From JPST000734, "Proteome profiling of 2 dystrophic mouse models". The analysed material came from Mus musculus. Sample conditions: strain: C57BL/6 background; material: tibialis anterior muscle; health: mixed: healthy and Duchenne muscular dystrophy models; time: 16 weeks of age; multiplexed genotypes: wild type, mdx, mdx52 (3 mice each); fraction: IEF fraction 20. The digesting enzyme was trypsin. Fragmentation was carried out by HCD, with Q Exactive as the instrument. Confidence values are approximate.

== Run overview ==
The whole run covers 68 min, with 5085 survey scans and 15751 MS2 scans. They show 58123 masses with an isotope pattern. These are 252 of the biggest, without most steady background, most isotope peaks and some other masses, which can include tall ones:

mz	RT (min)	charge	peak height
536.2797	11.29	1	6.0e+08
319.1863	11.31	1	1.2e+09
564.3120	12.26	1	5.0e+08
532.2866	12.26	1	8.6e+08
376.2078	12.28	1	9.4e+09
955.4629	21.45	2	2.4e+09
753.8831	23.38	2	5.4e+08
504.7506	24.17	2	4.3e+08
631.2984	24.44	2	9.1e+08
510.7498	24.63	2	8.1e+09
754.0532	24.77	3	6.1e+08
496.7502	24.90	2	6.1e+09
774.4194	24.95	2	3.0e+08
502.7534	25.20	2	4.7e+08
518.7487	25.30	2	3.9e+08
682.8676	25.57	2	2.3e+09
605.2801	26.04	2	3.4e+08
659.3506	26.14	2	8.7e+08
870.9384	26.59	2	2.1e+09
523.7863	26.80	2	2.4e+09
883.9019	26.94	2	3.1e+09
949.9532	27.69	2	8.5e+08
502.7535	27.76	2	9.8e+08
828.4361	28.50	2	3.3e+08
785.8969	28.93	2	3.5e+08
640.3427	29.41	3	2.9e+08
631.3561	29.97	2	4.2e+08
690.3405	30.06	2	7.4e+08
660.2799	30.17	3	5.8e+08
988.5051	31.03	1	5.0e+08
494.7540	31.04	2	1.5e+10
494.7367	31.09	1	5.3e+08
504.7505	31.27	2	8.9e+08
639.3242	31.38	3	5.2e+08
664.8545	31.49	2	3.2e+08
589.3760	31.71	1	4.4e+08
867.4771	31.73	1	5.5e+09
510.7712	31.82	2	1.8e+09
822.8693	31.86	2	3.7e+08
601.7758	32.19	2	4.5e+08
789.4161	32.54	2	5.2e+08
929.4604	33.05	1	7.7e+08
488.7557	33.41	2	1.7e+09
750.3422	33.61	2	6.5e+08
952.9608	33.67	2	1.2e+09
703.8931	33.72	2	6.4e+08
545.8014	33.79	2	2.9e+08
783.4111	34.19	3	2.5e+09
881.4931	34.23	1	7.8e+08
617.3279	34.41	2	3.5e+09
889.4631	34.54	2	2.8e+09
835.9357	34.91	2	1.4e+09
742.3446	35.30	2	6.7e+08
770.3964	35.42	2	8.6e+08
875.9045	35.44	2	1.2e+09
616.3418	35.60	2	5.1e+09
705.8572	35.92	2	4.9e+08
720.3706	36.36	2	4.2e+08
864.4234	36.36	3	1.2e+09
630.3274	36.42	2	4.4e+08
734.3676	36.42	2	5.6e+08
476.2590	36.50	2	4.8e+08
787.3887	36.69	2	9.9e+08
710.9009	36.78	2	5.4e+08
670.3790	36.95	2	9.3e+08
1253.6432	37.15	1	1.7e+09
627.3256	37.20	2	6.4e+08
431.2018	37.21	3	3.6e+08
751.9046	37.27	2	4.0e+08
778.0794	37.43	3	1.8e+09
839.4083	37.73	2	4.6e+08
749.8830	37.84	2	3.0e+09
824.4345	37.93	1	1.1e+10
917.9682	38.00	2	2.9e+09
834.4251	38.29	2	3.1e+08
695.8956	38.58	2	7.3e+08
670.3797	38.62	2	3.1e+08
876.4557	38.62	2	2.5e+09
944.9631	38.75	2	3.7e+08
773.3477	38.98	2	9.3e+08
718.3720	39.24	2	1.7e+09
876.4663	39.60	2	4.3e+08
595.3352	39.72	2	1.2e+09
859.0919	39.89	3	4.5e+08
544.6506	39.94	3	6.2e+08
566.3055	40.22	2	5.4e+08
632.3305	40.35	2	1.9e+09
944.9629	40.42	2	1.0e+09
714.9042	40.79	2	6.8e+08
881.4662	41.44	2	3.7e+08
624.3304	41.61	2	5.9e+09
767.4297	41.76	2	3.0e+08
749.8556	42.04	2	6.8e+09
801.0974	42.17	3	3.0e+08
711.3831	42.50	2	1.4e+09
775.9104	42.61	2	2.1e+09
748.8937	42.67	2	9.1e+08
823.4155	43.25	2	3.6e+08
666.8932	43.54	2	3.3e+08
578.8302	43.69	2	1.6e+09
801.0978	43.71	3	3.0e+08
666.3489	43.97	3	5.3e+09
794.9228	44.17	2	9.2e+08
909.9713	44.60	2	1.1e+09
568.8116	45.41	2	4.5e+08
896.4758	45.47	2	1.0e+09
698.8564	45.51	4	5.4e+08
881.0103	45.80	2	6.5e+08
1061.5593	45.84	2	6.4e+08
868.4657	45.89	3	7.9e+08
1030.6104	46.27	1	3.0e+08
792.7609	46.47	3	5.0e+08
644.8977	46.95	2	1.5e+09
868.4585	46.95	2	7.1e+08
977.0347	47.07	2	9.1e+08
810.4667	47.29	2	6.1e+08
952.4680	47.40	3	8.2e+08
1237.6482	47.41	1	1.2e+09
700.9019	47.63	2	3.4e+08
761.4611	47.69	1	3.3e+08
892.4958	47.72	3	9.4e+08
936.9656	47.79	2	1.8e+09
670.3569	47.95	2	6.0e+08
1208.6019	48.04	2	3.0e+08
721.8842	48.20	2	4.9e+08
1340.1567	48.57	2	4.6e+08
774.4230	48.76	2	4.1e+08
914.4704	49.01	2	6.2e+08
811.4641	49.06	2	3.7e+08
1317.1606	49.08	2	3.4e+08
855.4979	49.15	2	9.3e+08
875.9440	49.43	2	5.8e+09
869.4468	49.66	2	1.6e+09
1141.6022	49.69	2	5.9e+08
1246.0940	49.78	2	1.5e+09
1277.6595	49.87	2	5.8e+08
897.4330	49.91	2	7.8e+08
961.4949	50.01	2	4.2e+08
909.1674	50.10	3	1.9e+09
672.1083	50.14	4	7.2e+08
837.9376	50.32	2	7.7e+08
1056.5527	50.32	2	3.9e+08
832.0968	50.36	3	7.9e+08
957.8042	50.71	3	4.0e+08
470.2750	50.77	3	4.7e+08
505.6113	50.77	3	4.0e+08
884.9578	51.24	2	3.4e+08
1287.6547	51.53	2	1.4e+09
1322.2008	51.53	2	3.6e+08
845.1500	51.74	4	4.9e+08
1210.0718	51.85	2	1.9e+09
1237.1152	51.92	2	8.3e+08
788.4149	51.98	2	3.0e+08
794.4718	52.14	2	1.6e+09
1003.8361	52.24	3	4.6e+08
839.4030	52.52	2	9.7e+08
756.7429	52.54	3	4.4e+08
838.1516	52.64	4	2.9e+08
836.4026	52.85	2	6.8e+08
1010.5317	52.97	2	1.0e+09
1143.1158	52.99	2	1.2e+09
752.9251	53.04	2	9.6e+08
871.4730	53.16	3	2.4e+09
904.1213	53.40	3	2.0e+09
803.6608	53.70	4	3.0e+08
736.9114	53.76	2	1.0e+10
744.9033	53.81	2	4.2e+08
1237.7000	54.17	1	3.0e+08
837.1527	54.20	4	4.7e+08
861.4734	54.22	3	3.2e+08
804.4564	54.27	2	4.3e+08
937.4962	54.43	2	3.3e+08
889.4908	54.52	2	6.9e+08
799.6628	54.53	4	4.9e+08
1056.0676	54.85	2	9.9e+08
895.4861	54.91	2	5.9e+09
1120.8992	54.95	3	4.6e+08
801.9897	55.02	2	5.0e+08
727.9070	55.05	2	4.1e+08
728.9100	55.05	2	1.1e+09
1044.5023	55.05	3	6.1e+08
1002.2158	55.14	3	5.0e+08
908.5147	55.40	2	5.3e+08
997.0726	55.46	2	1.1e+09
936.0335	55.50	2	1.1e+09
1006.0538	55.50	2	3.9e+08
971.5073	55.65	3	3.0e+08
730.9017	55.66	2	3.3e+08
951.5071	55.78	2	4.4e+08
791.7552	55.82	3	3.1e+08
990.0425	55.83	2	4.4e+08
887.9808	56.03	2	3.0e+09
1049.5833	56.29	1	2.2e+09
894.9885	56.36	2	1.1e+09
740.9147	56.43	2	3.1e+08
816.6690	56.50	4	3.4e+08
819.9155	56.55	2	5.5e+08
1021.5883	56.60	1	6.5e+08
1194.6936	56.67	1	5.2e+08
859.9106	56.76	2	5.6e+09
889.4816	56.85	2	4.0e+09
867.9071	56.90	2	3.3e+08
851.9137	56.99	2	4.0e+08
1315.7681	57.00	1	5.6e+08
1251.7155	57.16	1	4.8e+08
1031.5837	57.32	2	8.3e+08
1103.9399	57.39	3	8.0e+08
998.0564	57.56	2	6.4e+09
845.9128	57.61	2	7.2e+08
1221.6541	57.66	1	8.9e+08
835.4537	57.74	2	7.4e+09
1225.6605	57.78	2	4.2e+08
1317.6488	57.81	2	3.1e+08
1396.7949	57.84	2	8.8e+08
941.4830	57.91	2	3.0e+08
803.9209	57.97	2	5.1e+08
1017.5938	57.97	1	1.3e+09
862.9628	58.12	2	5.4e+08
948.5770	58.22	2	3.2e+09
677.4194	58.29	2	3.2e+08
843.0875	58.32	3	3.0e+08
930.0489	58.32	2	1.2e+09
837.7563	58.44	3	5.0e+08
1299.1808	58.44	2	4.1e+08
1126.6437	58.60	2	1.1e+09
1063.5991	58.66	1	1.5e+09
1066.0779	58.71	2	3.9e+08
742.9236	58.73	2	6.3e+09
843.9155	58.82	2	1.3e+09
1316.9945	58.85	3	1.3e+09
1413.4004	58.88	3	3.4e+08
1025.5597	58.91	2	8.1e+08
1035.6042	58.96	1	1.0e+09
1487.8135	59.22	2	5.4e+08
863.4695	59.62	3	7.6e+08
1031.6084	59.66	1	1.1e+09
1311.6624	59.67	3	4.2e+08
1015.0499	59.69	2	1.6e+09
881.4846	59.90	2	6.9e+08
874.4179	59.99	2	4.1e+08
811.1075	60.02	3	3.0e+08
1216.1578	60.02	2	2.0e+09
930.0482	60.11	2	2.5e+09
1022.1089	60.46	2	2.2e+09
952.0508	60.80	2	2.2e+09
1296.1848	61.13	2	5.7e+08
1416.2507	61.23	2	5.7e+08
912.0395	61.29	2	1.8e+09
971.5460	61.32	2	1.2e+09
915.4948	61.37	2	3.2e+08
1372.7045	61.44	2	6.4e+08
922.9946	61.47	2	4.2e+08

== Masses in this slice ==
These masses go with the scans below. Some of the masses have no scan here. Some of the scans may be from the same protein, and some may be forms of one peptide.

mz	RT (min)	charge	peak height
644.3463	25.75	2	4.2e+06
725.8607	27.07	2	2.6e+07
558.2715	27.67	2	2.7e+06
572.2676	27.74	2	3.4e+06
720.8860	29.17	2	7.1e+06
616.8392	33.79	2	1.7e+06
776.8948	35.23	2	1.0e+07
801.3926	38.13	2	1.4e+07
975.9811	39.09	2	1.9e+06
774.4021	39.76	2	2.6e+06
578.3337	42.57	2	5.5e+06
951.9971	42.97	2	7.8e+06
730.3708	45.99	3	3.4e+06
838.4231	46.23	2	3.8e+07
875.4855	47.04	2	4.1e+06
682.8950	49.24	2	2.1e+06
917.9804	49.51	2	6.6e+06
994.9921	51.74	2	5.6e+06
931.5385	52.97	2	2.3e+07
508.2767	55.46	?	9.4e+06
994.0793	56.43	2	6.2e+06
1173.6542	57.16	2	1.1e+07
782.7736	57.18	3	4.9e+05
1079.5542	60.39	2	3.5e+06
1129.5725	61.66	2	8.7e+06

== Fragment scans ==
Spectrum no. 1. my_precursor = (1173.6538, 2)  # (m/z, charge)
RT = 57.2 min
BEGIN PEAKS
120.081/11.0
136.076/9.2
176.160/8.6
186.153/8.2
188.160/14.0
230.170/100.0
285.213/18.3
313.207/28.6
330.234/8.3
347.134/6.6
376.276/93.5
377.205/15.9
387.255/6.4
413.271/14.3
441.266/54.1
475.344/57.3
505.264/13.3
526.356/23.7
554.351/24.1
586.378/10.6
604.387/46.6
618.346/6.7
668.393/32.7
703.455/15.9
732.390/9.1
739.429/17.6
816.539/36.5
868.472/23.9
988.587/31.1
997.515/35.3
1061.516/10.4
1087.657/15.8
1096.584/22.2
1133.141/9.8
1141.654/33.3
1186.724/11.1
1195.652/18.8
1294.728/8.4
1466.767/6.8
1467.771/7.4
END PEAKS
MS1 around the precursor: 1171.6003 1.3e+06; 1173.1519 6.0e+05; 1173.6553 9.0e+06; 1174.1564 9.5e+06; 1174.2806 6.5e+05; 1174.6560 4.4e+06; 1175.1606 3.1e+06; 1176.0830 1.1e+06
Peak annotations: 376.276 y1 +K[TMT6plex]; 475.344 y2 +V; 604.387 y3 +E; 703.455 y4 +V; 816.539 y5 +L; 988.587 y7 +GD; 1087.657 y8 +V; 1186.724 y9 +V; 377.205 b1 +[TMT6plex]-M[Oxidation]; 505.264 b2 +Q; 618.346 b3 +I; 732.390 b4 +N; 1061.516 b7 +AEE; 586.378 y3-H2O; 441.266 b2-CH4SO; 554.351 b3-CH4SO; 668.393 b4-CH4SO; 739.429 b5-CH4SO; 868.472 b6-CH4SO; 997.515 b7-CH4SO; 1096.584 b8-CH4SO; 1195.652 b9-CH4SO; 1294.728 b10-CH4SO; 1466.767 b12-CH4SO; 1141.654 precursor-CH4SO 2+; 230.170 whole tag; 1467.771 b12-CH4SO iso1
Top candidate: [TMT6plex]-M[Oxidation]QINAEEVVVGDLVEVK[TMT6plex]
How sure: high, 99%
Runners-up: n/a
From: Sodium/potassium-transporting ATPase subunit alpha-2 (Atp1a2, Q6PIE5)

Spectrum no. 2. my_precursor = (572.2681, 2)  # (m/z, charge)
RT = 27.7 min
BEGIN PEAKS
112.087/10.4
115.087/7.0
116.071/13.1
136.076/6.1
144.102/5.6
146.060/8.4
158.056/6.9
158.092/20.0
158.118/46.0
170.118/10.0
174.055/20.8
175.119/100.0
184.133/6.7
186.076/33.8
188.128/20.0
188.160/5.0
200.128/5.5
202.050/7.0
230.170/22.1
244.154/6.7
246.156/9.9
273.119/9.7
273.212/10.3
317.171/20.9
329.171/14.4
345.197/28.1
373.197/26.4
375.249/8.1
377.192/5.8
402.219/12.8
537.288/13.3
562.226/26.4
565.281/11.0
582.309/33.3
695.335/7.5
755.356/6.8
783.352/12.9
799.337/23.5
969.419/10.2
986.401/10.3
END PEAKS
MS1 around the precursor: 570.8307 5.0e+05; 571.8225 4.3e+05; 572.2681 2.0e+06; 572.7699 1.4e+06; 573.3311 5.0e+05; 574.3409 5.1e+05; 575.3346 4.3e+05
Peak annotations: 175.119 y1 +R; 799.337 y6; 345.197 b1 +[TMT6plex]-D; 402.219 b2 +G; 565.281 b3 +Y; 783.352 b4 +W[Dioxidation]; 969.419 b6 +AD; 158.092 y1-NH3; 273.119 y2-NH3; 562.226 y4-NH3; 537.288 a3; 755.356 a4; 112.087 immonium R-NH3; 136.076 immonium Y; 230.170 whole tag
Top candidate: [TMT6plex]-DGYW[Dioxidation]ADR
How sure: fairly high, 90%
Runners-up: n/a
From: Macrophage mannose receptor 1 (Mrc1, Q61830)

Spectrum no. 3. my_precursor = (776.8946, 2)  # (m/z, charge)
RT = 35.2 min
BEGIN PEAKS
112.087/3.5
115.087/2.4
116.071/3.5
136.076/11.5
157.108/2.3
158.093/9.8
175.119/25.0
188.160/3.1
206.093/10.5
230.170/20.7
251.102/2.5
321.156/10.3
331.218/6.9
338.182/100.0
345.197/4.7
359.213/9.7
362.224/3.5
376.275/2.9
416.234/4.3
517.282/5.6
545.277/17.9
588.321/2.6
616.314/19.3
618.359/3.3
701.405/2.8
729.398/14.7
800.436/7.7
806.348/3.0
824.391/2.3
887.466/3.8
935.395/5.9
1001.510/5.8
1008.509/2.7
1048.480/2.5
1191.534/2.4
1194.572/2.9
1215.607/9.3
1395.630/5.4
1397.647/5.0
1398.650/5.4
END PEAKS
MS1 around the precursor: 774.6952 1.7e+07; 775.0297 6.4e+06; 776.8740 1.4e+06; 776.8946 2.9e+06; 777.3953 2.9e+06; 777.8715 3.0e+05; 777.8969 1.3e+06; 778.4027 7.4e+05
Peak annotations: 175.119 y1 +R; 338.182 y2 +Y; 824.391 y7; 1008.509 y9 +AL; 1194.572 y11 +GQ[Deamidated]; 359.213 b1 +[TMT6plex]-E; 416.234 b2 +G; 545.277 b3 +Q[Deamidated]; 616.314 b4 +A; 729.398 b5 +L; 800.436 b6 +A; 887.466 b7 +S; 1001.510 b8 +N; 1215.607 b10 +VD; 157.108 y1-H2O; 158.093 y1-NH3; 321.156 y2-NH3; 331.218 a1; 517.282 a3; 588.321 a4; 701.405 a5; 112.087 immonium R-NH3; 136.076 immonium Y; 230.170 whole tag
Top candidate: [TMT6plex]-EGQ[Deamidated]ALASNVDYR
How sure: high, 99%
Runners-up: n/a
From: Nebulin (Neb, A0A571BF58)

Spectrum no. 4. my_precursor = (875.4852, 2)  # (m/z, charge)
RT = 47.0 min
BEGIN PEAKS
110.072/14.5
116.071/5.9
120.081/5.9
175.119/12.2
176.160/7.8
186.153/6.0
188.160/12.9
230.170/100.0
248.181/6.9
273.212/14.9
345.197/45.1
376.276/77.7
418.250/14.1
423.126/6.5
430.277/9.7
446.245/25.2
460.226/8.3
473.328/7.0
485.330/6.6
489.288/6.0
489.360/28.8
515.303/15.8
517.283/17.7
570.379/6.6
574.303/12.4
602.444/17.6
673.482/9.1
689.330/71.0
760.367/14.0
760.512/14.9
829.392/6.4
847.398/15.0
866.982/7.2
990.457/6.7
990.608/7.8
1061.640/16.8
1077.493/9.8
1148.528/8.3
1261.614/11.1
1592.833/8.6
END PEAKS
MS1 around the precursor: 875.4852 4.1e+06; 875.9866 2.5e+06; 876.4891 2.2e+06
Peak annotations: 376.276 y1 +K[TMT6plex]; 489.360 y2 +L; 602.444 y3 +L; 673.482 y4 +A; 760.512 y5 +S; 990.608 y7 +SE[Methyl]; 1061.640 y8 +A; 345.197 b1 +[TMT6plex]-D; 446.245 b2 +T; 517.283 b3 +A; 574.303 b4 +G; 689.330 b5 +D; 760.367 b6 +A; 847.398 b7 +S; 990.457 b8 +E[Methyl]; 1077.493 b9 +S; 1148.528 b10 +A; 1261.614 b11 +L; 829.392 b7-H2O; 418.250 a2; 489.288 a3; 230.170 whole tag
Top candidate: [TMT6plex]-DTAGDASE[Methyl]SALLK[TMT6plex]
How sure: fairly high, 90%
Runners-up: n/a
From: Sodium/potassium-transporting ATPase subunit alpha-2 (Atp1a2, Q6PIE5)

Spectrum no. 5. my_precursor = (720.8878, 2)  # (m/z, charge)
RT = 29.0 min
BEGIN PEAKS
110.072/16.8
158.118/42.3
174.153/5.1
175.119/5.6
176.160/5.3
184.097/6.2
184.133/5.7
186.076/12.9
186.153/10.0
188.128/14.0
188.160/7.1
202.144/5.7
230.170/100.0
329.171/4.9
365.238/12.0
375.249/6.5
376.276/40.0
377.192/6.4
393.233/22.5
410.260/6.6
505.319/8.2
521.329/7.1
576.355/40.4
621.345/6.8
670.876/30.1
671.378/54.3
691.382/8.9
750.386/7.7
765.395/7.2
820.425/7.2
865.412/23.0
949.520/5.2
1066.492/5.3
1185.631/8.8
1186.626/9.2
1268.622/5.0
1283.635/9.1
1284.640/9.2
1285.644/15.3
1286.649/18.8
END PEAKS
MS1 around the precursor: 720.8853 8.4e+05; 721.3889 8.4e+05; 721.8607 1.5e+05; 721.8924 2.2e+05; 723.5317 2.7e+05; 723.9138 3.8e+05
Peak annotations: 376.276 y1 +K[TMT6plex]; 505.319 y2 +E; 576.355 y3 +A; 691.382 y4 +D; 820.425 y5 +E; 393.233 b1 +[TMT6plex]-Y; 621.345 b2 +K[Succinyl]; 750.386 b3 +E; 865.412 b4 +D; 365.238 a1; 230.170 whole tag
Top candidate: [TMT6plex]-YK[Succinyl]EDAEK[TMT6plex]
How sure: fairly high, 90%
Runners-up: n/a
From: Nebulin (Neb, A0A571BF58)

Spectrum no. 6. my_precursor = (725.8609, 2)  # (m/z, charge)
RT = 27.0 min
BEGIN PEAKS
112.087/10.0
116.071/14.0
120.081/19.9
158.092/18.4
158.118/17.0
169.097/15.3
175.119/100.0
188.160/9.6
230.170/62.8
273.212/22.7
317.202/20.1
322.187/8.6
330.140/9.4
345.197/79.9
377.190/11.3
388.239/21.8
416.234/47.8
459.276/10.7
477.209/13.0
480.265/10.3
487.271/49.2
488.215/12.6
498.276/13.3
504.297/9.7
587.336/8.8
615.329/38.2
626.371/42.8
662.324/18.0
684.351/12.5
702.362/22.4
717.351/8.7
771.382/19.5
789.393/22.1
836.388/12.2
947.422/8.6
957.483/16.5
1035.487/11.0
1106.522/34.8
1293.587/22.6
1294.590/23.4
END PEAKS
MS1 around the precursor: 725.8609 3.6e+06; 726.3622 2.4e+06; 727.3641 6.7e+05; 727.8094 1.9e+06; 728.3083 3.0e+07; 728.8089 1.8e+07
Peak annotations: 175.119 y1 +R; 662.324 y6; 836.388 y8 +SS; 1035.487 y10 +AQ; 1106.522 y11 +A; 345.197 b1 +[TMT6plex]-D; 416.234 b2 +A; 487.271 b3 +A; 615.329 b4 +Q; 702.362 b5 +S; 789.393 b6 +S; 957.483 b8 +PA; 158.092 y1-NH3; 330.140 y3-NH3; 477.209 y4-NH3; 947.422 y9-NH3; 684.351 b5-H2O; 771.382 b6-H2O; 317.202 a1; 388.239 a2; 459.276 a3; 587.336 a4; 717.351 precursor-NH3 2+; 169.097 internal PA; 488.215 internal PAFGD; 112.087 immonium R-NH3; 120.081 immonium F; 230.170 whole tag
Top candidate: [TMT6plex]-DAAQSSPAFGDR
How sure: high, 99%
Runners-up: n/a
From: Delta-aminolevulinic acid dehydratase (Alad, P10518)

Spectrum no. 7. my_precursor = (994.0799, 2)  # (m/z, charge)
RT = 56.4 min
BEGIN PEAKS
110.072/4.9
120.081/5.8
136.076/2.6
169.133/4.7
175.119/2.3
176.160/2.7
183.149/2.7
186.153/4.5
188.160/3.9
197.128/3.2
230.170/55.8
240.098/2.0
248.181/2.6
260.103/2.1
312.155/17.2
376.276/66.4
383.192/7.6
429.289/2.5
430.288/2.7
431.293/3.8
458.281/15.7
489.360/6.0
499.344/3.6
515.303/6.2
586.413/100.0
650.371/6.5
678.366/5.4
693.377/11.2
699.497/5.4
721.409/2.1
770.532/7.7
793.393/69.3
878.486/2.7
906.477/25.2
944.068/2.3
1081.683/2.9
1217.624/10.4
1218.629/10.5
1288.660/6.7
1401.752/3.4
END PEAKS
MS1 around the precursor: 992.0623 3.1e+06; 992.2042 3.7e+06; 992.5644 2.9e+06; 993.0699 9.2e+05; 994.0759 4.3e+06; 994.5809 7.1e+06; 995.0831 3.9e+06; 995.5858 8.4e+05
Peak annotations: 376.276 y1 +K[TMT6plex]; 489.360 y2 +I; 586.413 y3 +P; 699.497 y4 +I; 770.532 y5 +A; 1081.683 y8 +PVD; 458.281 b1 +[TMT6plex]-K[Succinyl]; 515.303 b2 +G; 678.366 b3 +Y; 793.393 b4 +D; 906.477 b5 +L; 1217.624 b8 +PVD; 1288.660 b9 +A; 1401.752 b10 +I; 430.288 a1; 650.371 a3; 878.486 a5; 169.133 internal PV-CO; 197.128 internal PV; 312.155 internal PVD; 383.192 internal PVDA; 136.076 immonium Y; 230.170 whole tag; 1218.629 b8 iso1
Top candidate: [TMT6plex]-K[Succinyl]GYDLPVDAIPIK[TMT6plex]
How sure: fairly high, 90%
Runners-up: n/a
From: Nebulin (Neb, A0A571BF58)

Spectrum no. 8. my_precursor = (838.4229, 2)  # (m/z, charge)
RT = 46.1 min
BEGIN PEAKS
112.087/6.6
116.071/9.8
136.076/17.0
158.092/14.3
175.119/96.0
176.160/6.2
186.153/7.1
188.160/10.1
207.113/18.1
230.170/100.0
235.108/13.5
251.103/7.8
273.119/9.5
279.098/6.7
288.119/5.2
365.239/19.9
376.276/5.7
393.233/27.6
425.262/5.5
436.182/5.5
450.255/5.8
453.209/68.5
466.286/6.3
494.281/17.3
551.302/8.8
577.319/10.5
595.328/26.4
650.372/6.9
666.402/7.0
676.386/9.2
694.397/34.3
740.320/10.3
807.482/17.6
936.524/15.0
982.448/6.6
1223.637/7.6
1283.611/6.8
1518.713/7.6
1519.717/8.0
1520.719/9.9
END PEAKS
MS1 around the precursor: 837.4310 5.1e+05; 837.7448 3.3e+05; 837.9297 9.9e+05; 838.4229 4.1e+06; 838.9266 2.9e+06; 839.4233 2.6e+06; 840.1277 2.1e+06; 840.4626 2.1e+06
Peak annotations: 175.119 y1 +R; 453.209 y3 +YD; 740.320 y6 +TAD; 982.448 y8 +LE; 1283.611 y11 +TTV; 393.233 b1 +[TMT6plex]-Y; 494.281 b2 +T; 595.328 b3 +T; 694.397 b4 +V; 807.482 b5 +L; 936.524 b6 +E; 1223.637 b9 +TAD; 158.092 y1-NH3; 273.119 y2-NH3; 436.182 y3-NH3; 577.319 b3-H2O; 676.386 b4-H2O; 365.239 a1; 466.286 a2; 666.402 a4; 251.103 internal DY-CO; 279.098 internal DY; 288.119 internal TAD; 112.087 immonium R-NH3; 136.076 immonium Y; 230.170 whole tag
Top candidate: [TMT6plex]-YTTVLETADYDR
How sure: high, 99%
Runners-up: n/a
From: Nebulin (Neb, A0A571BF58)

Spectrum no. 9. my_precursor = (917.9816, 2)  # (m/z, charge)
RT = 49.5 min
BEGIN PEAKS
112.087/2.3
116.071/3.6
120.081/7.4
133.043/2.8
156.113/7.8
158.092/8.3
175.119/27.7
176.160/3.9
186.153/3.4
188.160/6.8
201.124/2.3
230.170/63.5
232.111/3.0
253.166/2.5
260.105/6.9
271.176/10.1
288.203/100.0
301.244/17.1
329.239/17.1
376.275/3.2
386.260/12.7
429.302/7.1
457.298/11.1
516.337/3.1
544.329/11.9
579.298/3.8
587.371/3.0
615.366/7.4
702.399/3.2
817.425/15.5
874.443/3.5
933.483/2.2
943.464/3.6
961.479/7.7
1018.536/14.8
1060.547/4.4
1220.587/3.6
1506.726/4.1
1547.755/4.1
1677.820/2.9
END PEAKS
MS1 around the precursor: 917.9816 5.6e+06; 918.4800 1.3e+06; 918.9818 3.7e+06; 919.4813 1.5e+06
Peak annotations: 175.119 y1 +R; 288.203 y2 +L; 1018.536 y9; 1506.726 y15; 329.239 b1 +[TMT6plex]-V; 386.260 b2 +G; 457.298 b3 +A; 544.329 b4 +S; 615.366 b5 +A; 702.399 b6 +S; 817.425 b7 +D; 874.443 b8 +G; 961.479 b9 +S; 1060.547 b10 +V; 1220.587 b11 +C[Carbamidomethyl]; 1547.755 b14 +VLD; 158.092 y1-NH3; 271.176 y2-NH3; 943.464 b9-H2O; 301.244 a1; 429.302 a3; 516.337 a4; 587.371 a5; 933.483 a9; 232.111 internal VC[Carbamidomethyl]-CO; 260.105 internal VC[Carbamidomethyl]; 112.087 immonium R-NH3; 133.043 immonium C(cam); 230.170 whole tag
Top candidate: [TMT6plex]-VGASASDGSVC[Carbamidomethyl]VLDLR
How sure: high, 99%
Runners-up: n/a
From: F-box-like/WD repeat-containing protein TBL1X (Tbl1x, Q9QXE7) (or a close relative)

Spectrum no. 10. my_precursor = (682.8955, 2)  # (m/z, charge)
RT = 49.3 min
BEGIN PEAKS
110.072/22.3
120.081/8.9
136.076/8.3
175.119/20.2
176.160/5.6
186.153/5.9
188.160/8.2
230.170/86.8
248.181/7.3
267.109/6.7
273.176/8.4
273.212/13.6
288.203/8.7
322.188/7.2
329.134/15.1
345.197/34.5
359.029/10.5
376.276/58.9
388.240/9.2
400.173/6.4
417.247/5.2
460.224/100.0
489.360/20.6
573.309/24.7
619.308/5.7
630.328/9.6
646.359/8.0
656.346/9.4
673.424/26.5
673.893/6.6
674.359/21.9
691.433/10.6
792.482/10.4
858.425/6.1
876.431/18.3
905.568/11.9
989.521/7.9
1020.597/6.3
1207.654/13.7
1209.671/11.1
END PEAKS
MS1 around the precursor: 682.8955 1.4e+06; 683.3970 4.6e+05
Peak annotations: 376.276 y1 +K[TMT6plex]; 489.360 y2 +L; 691.433 y3 +W[Oxidation]; 792.482 y4 +T; 905.568 y5 +L; 1020.597 y6 +D; 345.197 b1 +[TMT6plex]-D; 460.224 b2 +D; 573.309 b3 +L; 674.359 b4 +T; 876.431 b5 +W[Oxidation]; 989.521 b6 +L; 673.424 y3-H2O; 656.346 b4-H2O; 858.425 b5-H2O; 646.359 a4; 673.893 precursor-H2O 2+; 230.170 whole tag
Top candidate: [TMT6plex]-DDLTW[Oxidation]LK[TMT6plex]
How sure: fairly high, 90%
Runners-up: n/a
From: Nebulin (Neb, A0A571BF58)

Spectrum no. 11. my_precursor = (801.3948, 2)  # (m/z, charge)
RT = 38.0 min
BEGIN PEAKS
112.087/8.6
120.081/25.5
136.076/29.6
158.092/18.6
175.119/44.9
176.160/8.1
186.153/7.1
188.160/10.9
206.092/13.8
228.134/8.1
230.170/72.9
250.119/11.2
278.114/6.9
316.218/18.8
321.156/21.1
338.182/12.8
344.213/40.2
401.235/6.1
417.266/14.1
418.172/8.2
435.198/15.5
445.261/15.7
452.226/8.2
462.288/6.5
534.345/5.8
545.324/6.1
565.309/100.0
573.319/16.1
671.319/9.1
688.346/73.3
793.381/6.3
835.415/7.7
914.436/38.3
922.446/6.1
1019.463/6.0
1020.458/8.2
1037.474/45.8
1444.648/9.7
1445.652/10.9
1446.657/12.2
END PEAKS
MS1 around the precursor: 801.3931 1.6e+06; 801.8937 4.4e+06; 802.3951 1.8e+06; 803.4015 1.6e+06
Peak annotations: 175.119 y1 +R; 338.182 y2 +Y; 452.226 y3 +N; 565.309 y4 +I; 914.436 y7 +FSD; 344.213 b1 +[TMT6plex]-N; 445.261 b2 +T; 573.319 b3 +Q; 688.346 b4 +D; 835.415 b5 +F; 922.446 b6 +S; 1037.474 b7 +D; 158.092 y1-NH3; 321.156 y2-NH3; 435.198 y3-NH3; 671.319 b4-NH3; 1019.463 b7-H2O; 316.218 a1; 417.266 a2; 545.324 a3; 228.134 internal IN; 250.119 internal NY-CO; 278.114 internal NY; 112.087 immonium R-NH3; 120.081 immonium F; 136.076 immonium Y; 230.170 whole tag
Top candidate: [TMT6plex]-NTQDFSDINYR
How sure: high, 99%
Runners-up: n/a
From: Nebulin (Neb, A0A571BF58)

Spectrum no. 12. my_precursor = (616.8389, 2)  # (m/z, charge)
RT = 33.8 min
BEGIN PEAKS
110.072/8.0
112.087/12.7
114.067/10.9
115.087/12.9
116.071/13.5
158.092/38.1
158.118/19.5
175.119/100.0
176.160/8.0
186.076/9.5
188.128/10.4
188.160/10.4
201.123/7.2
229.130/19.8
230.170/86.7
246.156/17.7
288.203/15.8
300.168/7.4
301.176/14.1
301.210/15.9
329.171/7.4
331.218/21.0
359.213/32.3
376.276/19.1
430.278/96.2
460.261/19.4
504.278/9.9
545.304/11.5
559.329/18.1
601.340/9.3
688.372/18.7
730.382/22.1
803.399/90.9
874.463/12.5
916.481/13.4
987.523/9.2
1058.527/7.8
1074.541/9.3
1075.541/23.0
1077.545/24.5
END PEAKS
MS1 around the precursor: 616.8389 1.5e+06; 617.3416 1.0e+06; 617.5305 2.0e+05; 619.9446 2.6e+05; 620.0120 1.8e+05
Peak annotations: 175.119 y1 +R; 246.156 y2 +A; 430.278 y4 +IA; 545.304 y5 +D; 874.463 y8 +TVE; 359.213 b1 +[TMT6plex]-E; 460.261 b2 +T; 559.329 b3 +V; 688.372 b4 +E; 803.399 b5 +D; 916.481 b6 +I; 987.523 b7 +A; 158.092 y1-NH3; 229.130 y2-NH3; 300.168 y3-NH3; 331.218 a1; 201.123 internal TV; 112.087 immonium R-NH3; 230.170 whole tag
Top candidate: [TMT6plex]-ETVEDIAAR
How sure: high, 99%
Runners-up: n/a
From: Sodium/potassium-transporting ATPase subunit alpha-2 (Atp1a2, Q6PIE5) (or a close relative)

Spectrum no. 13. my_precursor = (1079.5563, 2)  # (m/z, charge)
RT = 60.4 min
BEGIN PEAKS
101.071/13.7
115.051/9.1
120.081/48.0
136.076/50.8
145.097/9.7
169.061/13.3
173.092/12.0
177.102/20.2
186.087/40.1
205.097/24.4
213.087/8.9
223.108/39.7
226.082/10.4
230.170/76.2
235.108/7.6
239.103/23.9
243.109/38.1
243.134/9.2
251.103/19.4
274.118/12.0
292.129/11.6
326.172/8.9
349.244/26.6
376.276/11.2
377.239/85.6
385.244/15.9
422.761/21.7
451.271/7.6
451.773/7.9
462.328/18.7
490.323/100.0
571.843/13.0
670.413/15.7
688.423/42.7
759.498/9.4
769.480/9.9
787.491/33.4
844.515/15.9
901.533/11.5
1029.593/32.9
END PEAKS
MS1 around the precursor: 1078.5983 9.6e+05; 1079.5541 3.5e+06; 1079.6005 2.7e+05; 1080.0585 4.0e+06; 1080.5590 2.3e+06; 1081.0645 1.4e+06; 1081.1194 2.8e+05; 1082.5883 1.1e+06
Peak annotations: 239.103 y2 +YG; 377.239 b1 +[TMT6plex]-F; 490.323 b2 +L; 688.423 b4 +PT; 787.491 b5 +V; 844.515 b6 +G; 901.533 b7 +G; 1029.593 b8 +Q; 670.413 b4-H2O; 769.480 b5-H2O; 349.244 a1; 462.328 a2; 759.498 a5; 115.051 internal GG; 145.097 internal TA-CO; 173.092 internal TA; 177.102 internal GF-CO; 186.087 internal GQ; 205.097 internal GF; 223.108 internal SY-CO; 235.108 internal FS; 243.109 internal GGQ; 243.134 internal LE; 251.103 internal SY; 274.118 internal GFS-H2O; 292.129 internal GFS; 101.071 immonium Q; 120.081 immonium F; 136.076 immonium Y; 230.170 whole tag
Top candidate: [TMT6plex]-FLPTVGGQLETAGQGFSYG
How sure: fairly high, 90%
Runners-up: n/a
From: Myozenin-1 (Myoz1, Q9JK37)

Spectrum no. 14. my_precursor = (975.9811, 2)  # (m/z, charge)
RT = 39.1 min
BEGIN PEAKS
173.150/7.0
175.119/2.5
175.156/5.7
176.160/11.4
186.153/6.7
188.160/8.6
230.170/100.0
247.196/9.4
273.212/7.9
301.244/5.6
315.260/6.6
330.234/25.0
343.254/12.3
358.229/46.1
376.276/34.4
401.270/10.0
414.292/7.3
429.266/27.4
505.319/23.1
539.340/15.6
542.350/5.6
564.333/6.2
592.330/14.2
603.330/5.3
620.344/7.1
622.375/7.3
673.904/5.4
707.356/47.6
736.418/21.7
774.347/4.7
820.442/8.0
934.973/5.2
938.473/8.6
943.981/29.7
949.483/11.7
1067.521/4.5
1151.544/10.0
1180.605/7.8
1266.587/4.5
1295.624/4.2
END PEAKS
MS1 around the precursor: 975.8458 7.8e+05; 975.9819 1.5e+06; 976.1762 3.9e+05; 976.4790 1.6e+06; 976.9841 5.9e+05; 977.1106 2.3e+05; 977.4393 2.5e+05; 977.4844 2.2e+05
Peak annotations: 376.276 y1 +K[TMT6plex]; 539.340 y2 +Y; 358.229 b1 +[TMT6plex]-Q; 429.266 b2 +A; 592.330 b3 +Y; 707.356 b4 +D; 820.442 b5 +L; 949.483 b6 +Q[Deamidated]; 1151.544 b8 +SD; 622.375 y3-CH4SO; 736.418 y4-CH4SO; 938.473 y6-CH4SO; 1067.521 y7-CH4SO; 1180.605 y8-CH4SO; 1295.624 y9-CH4SO; 330.234 a1; 401.270 a2; 564.333 a3; 943.981 precursor-CH4SO 2+; 230.170 whole tag
Top candidate: [TMT6plex]-QAYDLQ[Deamidated]SDNM[Oxidation]YK[TMT6plex]
How sure: high, 98%
Runners-up: n/a
From: Nebulin (Neb, A0A571BF58)

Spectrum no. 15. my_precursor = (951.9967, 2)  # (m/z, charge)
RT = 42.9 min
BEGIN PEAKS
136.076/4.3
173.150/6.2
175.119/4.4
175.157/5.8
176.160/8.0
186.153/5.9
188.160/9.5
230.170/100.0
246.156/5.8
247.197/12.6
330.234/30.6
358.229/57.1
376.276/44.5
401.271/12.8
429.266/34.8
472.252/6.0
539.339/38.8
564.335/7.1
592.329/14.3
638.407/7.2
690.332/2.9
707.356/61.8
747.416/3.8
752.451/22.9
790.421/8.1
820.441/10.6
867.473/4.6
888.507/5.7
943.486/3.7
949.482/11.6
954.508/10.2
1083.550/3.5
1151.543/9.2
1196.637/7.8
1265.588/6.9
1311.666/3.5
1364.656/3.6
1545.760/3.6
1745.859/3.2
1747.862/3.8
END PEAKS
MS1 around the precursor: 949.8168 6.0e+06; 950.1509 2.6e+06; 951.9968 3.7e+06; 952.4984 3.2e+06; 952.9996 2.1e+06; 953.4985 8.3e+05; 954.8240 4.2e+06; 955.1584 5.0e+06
Peak annotations: 376.276 y1 +K[TMT6plex]; 539.339 y2 +Y; 638.407 y3 +V; 752.451 y4 +N; 867.473 y5 +D; 954.508 y6 +S; 1083.550 y7 +Q[Deamidated]; 1196.637 y8 +L; 1311.666 y9 +D; 1545.760 y11 +AY; 358.229 b1 +[TMT6plex]-Q; 429.266 b2 +A; 592.329 b3 +Y; 707.356 b4 +D; 820.441 b5 +L; 949.482 b6 +Q[Deamidated]; 1151.543 b8 +SD; 1265.588 b9 +N; 1364.656 b10 +V; 690.332 b4-NH3; 330.234 a1; 401.271 a2; 564.335 a3; 943.486 precursor-NH3 2+; 136.076 immonium Y; 230.170 whole tag
Top candidate: [TMT6plex]-QAYDLQ[Deamidated]SDNVYK[TMT6plex]
How sure: high, 99%
Runners-up: n/a
From: Nebulin (Neb, A0A571BF58)

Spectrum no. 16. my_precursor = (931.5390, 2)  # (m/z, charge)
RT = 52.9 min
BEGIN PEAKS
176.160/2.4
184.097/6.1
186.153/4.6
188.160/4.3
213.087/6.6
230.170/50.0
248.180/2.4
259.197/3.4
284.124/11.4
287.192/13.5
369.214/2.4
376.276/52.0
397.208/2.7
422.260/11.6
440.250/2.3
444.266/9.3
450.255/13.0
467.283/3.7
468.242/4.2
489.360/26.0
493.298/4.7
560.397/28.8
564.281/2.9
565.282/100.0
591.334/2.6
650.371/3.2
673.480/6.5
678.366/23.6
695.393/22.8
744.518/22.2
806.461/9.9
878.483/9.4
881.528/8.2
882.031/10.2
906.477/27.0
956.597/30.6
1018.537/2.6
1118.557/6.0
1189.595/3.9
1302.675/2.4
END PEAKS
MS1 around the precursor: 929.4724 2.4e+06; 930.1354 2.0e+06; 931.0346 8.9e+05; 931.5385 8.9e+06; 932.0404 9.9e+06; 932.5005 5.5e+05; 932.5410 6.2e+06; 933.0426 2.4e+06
Peak annotations: 376.276 y1 +K[TMT6plex]; 489.360 y2 +I; 560.397 y3 +A; 673.480 y4 +I; 744.518 y5 +A; 956.597 y7 +PD; 287.192 b1 +[TMT6plex]-G; 450.255 b2 +Y; 565.282 b3 +D; 678.366 b4 +L; 906.477 b5 +K[Succinyl]; 1118.557 b7 +PD; 1189.595 b8 +A; 1302.675 b9 +I; 259.197 a1; 422.260 a2; 650.371 a4; 878.483 a5; 213.087 internal PD; 284.124 internal PDA; 397.208 internal PDAI; 468.242 internal PDAIA; 230.170 whole tag
Top candidate: [TMT6plex]-GYDLK[Succinyl]PDAIAIK[TMT6plex]
How sure: fairly high, 90%
Runners-up: n/a
From: Nebulin (Neb, A0A571BF58)

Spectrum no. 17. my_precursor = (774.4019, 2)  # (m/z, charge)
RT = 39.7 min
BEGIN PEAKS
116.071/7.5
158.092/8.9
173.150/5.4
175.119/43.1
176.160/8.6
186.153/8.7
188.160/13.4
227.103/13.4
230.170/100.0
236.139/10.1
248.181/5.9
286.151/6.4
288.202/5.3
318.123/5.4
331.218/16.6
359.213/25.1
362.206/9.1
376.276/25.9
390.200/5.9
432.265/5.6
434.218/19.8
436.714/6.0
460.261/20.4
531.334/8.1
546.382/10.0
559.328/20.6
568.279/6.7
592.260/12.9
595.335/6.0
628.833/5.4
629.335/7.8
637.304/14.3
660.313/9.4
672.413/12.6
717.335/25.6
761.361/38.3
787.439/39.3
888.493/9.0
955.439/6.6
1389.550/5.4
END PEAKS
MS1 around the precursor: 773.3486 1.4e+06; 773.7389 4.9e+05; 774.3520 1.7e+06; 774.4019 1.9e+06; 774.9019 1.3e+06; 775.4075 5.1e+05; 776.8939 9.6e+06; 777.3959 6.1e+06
Peak annotations: 175.119 y1 +R; 434.218 y3 +MQ; 660.313 y5 +PE; 761.361 y6 +T; 359.213 b1 +[TMT6plex]-E; 460.261 b2 +T; 559.328 b3 +V; 672.413 b4 +L; 787.439 b5 +D; 888.493 b6 +T; 158.092 y1-NH3; 286.151 y2-NH3; 331.218 a1; 432.265 a2; 531.334 a3; 227.103 internal PE; 230.170 whole tag
Top candidate: [TMT6plex]-ETVLDTPEMQR
How sure: high, 99%
Runners-up: n/a
From: Nebulin (Neb, A0A571BF58)

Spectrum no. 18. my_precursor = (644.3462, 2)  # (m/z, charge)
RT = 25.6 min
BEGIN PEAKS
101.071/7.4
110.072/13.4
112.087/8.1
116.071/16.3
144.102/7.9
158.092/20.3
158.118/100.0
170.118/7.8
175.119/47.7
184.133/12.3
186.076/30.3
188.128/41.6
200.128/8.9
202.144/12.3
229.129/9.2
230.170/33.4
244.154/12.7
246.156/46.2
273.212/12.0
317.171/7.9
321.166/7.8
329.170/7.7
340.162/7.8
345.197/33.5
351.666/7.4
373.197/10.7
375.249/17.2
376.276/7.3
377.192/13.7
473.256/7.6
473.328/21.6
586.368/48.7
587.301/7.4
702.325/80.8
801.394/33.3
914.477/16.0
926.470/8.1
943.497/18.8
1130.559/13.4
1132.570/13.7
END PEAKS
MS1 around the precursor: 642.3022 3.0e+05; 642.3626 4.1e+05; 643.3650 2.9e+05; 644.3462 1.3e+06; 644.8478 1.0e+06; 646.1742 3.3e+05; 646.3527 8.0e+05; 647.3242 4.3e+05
Peak annotations: 175.119 y1 +R; 246.156 y2 +A; 244.154 y4 2+ +IQ; 586.368 y5 +V; 943.497 y8 +QND; 345.197 b1 +[TMT6plex]-D; 473.256 b2 +Q; 587.301 b3 +N; 702.325 b4 +D; 801.394 b5 +V; 914.477 b6 +I; 158.092 y1-NH3; 229.129 y2-NH3; 926.470 y8-NH3; 101.071 immonium Q; 112.087 immonium R-NH3; 230.170 whole tag
Top candidate: [TMT6plex]-DQNDVIQAR
How sure: high, 99%
Runners-up: n/a
From: Nebulin (Neb, A0A571BF58)

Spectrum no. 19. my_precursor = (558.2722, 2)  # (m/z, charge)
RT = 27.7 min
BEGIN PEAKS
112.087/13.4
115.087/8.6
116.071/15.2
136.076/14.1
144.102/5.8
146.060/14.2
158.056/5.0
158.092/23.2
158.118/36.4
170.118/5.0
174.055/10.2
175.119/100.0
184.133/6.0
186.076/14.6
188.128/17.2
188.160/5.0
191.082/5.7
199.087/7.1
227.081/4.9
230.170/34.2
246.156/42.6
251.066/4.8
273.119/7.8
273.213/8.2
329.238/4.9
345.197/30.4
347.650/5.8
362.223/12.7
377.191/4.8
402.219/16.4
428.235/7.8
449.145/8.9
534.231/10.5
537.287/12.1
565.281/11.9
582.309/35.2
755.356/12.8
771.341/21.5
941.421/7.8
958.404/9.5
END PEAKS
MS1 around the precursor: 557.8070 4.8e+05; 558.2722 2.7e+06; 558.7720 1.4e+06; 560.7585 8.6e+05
Relative to scan 2, this peptide measures about 27.99 Da lighter. Shared peaks include scan 2's b1, b2, b3 and y1. Moved by the same mass: scan 2's b4 to 755.356, b6 to 941.421, y6 to 771.341.
Peak annotations: 175.119 y1 +R; 771.341 y6; 345.197 b1 +[TMT6plex]-D; 402.219 b2 +G; 565.281 b3 +Y; 755.356 b4 +W[Trp->Kynurenin]; 941.421 b6 +AD; 158.092 y1-NH3; 273.119 y2-NH3; 534.231 y4-NH3; 537.287 a3; 112.087 immonium R-NH3; 136.076 immonium Y; 230.170 whole tag
Top candidate: [TMT6plex]-DGYW[Trp->Kynurenin]ADR
How sure: fairly high, 90%
Runners-up: n/a
From: Macrophage mannose receptor 1 (Mrc1, Q61830)

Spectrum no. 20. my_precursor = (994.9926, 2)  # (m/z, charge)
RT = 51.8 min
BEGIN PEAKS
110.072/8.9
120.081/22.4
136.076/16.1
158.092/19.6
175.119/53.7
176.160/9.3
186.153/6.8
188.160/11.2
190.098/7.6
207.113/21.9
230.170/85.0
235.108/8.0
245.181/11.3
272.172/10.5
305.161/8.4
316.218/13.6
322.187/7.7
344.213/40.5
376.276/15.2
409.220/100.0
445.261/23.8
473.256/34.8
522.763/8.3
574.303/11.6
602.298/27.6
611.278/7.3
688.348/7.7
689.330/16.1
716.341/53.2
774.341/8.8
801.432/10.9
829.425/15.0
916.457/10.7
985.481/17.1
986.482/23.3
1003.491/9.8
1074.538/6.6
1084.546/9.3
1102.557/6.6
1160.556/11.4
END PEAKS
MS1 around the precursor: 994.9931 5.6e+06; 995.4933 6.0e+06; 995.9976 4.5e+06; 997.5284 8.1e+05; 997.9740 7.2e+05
Peak annotations: 175.119 y1 +R; 322.187 y2 +F; 409.220 y3 +S; 611.278 y5 +SD; 774.341 y6 +Y; 1160.556 y10; 344.213 b1 +[TMT6plex]-N; 473.256 b2 +Q[Deamidated]; 602.298 b3 +E; 716.341 b4 +N; 829.425 b5 +I; 916.457 b6 +S; 1003.491 b7 +S; 1102.557 b8 +V; 158.092 y1-NH3; 305.161 y2-NH3; 985.481 b7-H2O; 1084.546 b8-H2O; 316.218 a1; 445.261 a2; 574.303 a3; 688.348 a4; 801.432 a5; 207.113 internal SF-CO; 235.108 internal SF; 120.081 immonium F; 136.076 immonium Y; 230.170 whole tag
Top candidate: [TMT6plex]-NQ[Deamidated]ENISSVLYSDSFR
How sure: fairly high, 95%
Runners-up: n/a
From: Nebulin (Neb, A0A571BF58)

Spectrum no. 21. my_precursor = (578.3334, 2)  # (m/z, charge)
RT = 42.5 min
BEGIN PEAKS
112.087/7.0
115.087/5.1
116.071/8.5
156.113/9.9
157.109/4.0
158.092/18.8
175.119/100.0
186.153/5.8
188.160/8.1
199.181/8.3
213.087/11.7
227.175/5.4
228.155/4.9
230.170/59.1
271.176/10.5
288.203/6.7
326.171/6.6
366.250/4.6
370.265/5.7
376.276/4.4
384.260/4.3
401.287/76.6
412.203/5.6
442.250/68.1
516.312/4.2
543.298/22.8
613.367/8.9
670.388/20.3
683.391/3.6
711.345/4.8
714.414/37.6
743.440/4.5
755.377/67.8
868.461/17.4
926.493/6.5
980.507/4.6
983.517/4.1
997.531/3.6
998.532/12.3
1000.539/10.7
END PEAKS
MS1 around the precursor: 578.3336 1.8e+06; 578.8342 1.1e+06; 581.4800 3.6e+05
Peak annotations: 175.119 y1 +R; 288.203 y2 +L; 401.287 y3 +L; 516.312 y4 +D; 613.367 y5 +P; 714.414 y6 +T; 442.250 b2 +[TMT6plex]-PD; 543.298 b3 +T; 755.377 b5 +PD; 868.461 b6 +L; 157.109 y1-H2O; 158.092 y1-NH3; 271.176 y2-NH3; 384.260 y3-NH3; 199.181 internal LL-CO; 213.087 internal PD; 227.175 internal LL; 326.171 internal PDL; 112.087 immonium R-NH3; 230.170 whole tag
Top candidate: [TMT6plex]-PDTPDLLR
How sure: high, 99%
Runners-up: n/a
From: Nebulin (Neb, A0A571BF58)

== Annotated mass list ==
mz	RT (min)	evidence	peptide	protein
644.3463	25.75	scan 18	[TMT6plex]-DQNDVIQAR	Neb
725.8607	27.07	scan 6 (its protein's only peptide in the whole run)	[TMT6plex]-DAAQSSPAFGDR	Alad (rests on one peptide)
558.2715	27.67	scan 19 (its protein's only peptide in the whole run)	[TMT6plex]-DGYW[Trp->Kynurenin]ADR	Mrc1 (rests on one peptide)
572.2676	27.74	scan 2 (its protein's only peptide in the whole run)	[TMT6plex]-DGYW[Dioxidation]ADR	Mrc1 (rests on one peptide)
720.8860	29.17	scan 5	[TMT6plex]-YK[Succinyl]EDAEK[TMT6plex]	Neb
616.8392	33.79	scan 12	[TMT6plex]-ETVEDIAAR	Atp1a2 (or a close relative)
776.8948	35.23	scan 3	[TMT6plex]-EGQ[Deamidated]ALASNVDYR	Neb
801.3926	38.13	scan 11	[TMT6plex]-NTQDFSDINYR	Neb
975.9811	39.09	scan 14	[TMT6plex]-QAYDLQ[Deamidated]SDNM[Oxidation]YK[TMT6plex]	Neb
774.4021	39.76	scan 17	[TMT6plex]-ETVLDTPEMQR	Neb
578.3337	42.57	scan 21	[TMT6plex]-PDTPDLLR	Neb
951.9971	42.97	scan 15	[TMT6plex]-QAYDLQ[Deamidated]SDNVYK[TMT6plex]	Neb
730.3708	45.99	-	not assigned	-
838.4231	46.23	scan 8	[TMT6plex]-YTTVLETADYDR	Neb
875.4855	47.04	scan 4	[TMT6plex]-DTAGDASE[Methyl]SALLK[TMT6plex]	Atp1a2
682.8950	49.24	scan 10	[TMT6plex]-DDLTW[Oxidation]LK[TMT6plex]	Neb
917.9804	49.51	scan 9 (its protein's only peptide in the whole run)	[TMT6plex]-VGASASDGSVC[Carbamidomethyl]VLDLR	Tbl1x (or a close relative) (rests on one peptide)
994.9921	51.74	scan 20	[TMT6plex]-NQ[Deamidated]ENISSVLYSDSFR	Neb
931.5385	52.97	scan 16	[TMT6plex]-GYDLK[Succinyl]PDAIAIK[TMT6plex]	Neb
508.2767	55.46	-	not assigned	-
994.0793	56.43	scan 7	[TMT6plex]-K[Succinyl]GYDLPVDAIPIK[TMT6plex]	Neb
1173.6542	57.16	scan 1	[TMT6plex]-M[Oxidation]QINAEEVVVGDLVEVK[TMT6plex]	Atp1a2
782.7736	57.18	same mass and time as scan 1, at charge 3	[TMT6plex]-M[Oxidation]QINAEEVVVGDLVEVK[TMT6plex]	Atp1a2
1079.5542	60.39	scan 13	[TMT6plex]-FLPTVGGQLETAGQGFSYG	Myoz1
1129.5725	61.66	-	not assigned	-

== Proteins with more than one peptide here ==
- Scans 1, 4 and 12: 3 peptides of Sodium/potassium-transporting ATPase subunit alpha-2 (Atp1a2, Q6PIE5). These scans cover residues 176-192, 444-456 and 636-644 of its 1020 residues. 1 of the peptides could also come from a close relative.
- Scans 3, 5, 7, 8, 10, 11, 14, 15, 16, 17, 18, 20 and 21: 13 peptides of Nebulin (Neb, A0A571BF58). These scans cover residues 1790-1801, 2520-2532, 2640-2651, 2883-2894, 3603-3611, 4553-4564, 5404-5415, 5570-5576, 5900-5907, 6843-6849, 6855-6865, 7245-7259 and 7316-7326 of its 7523 residues.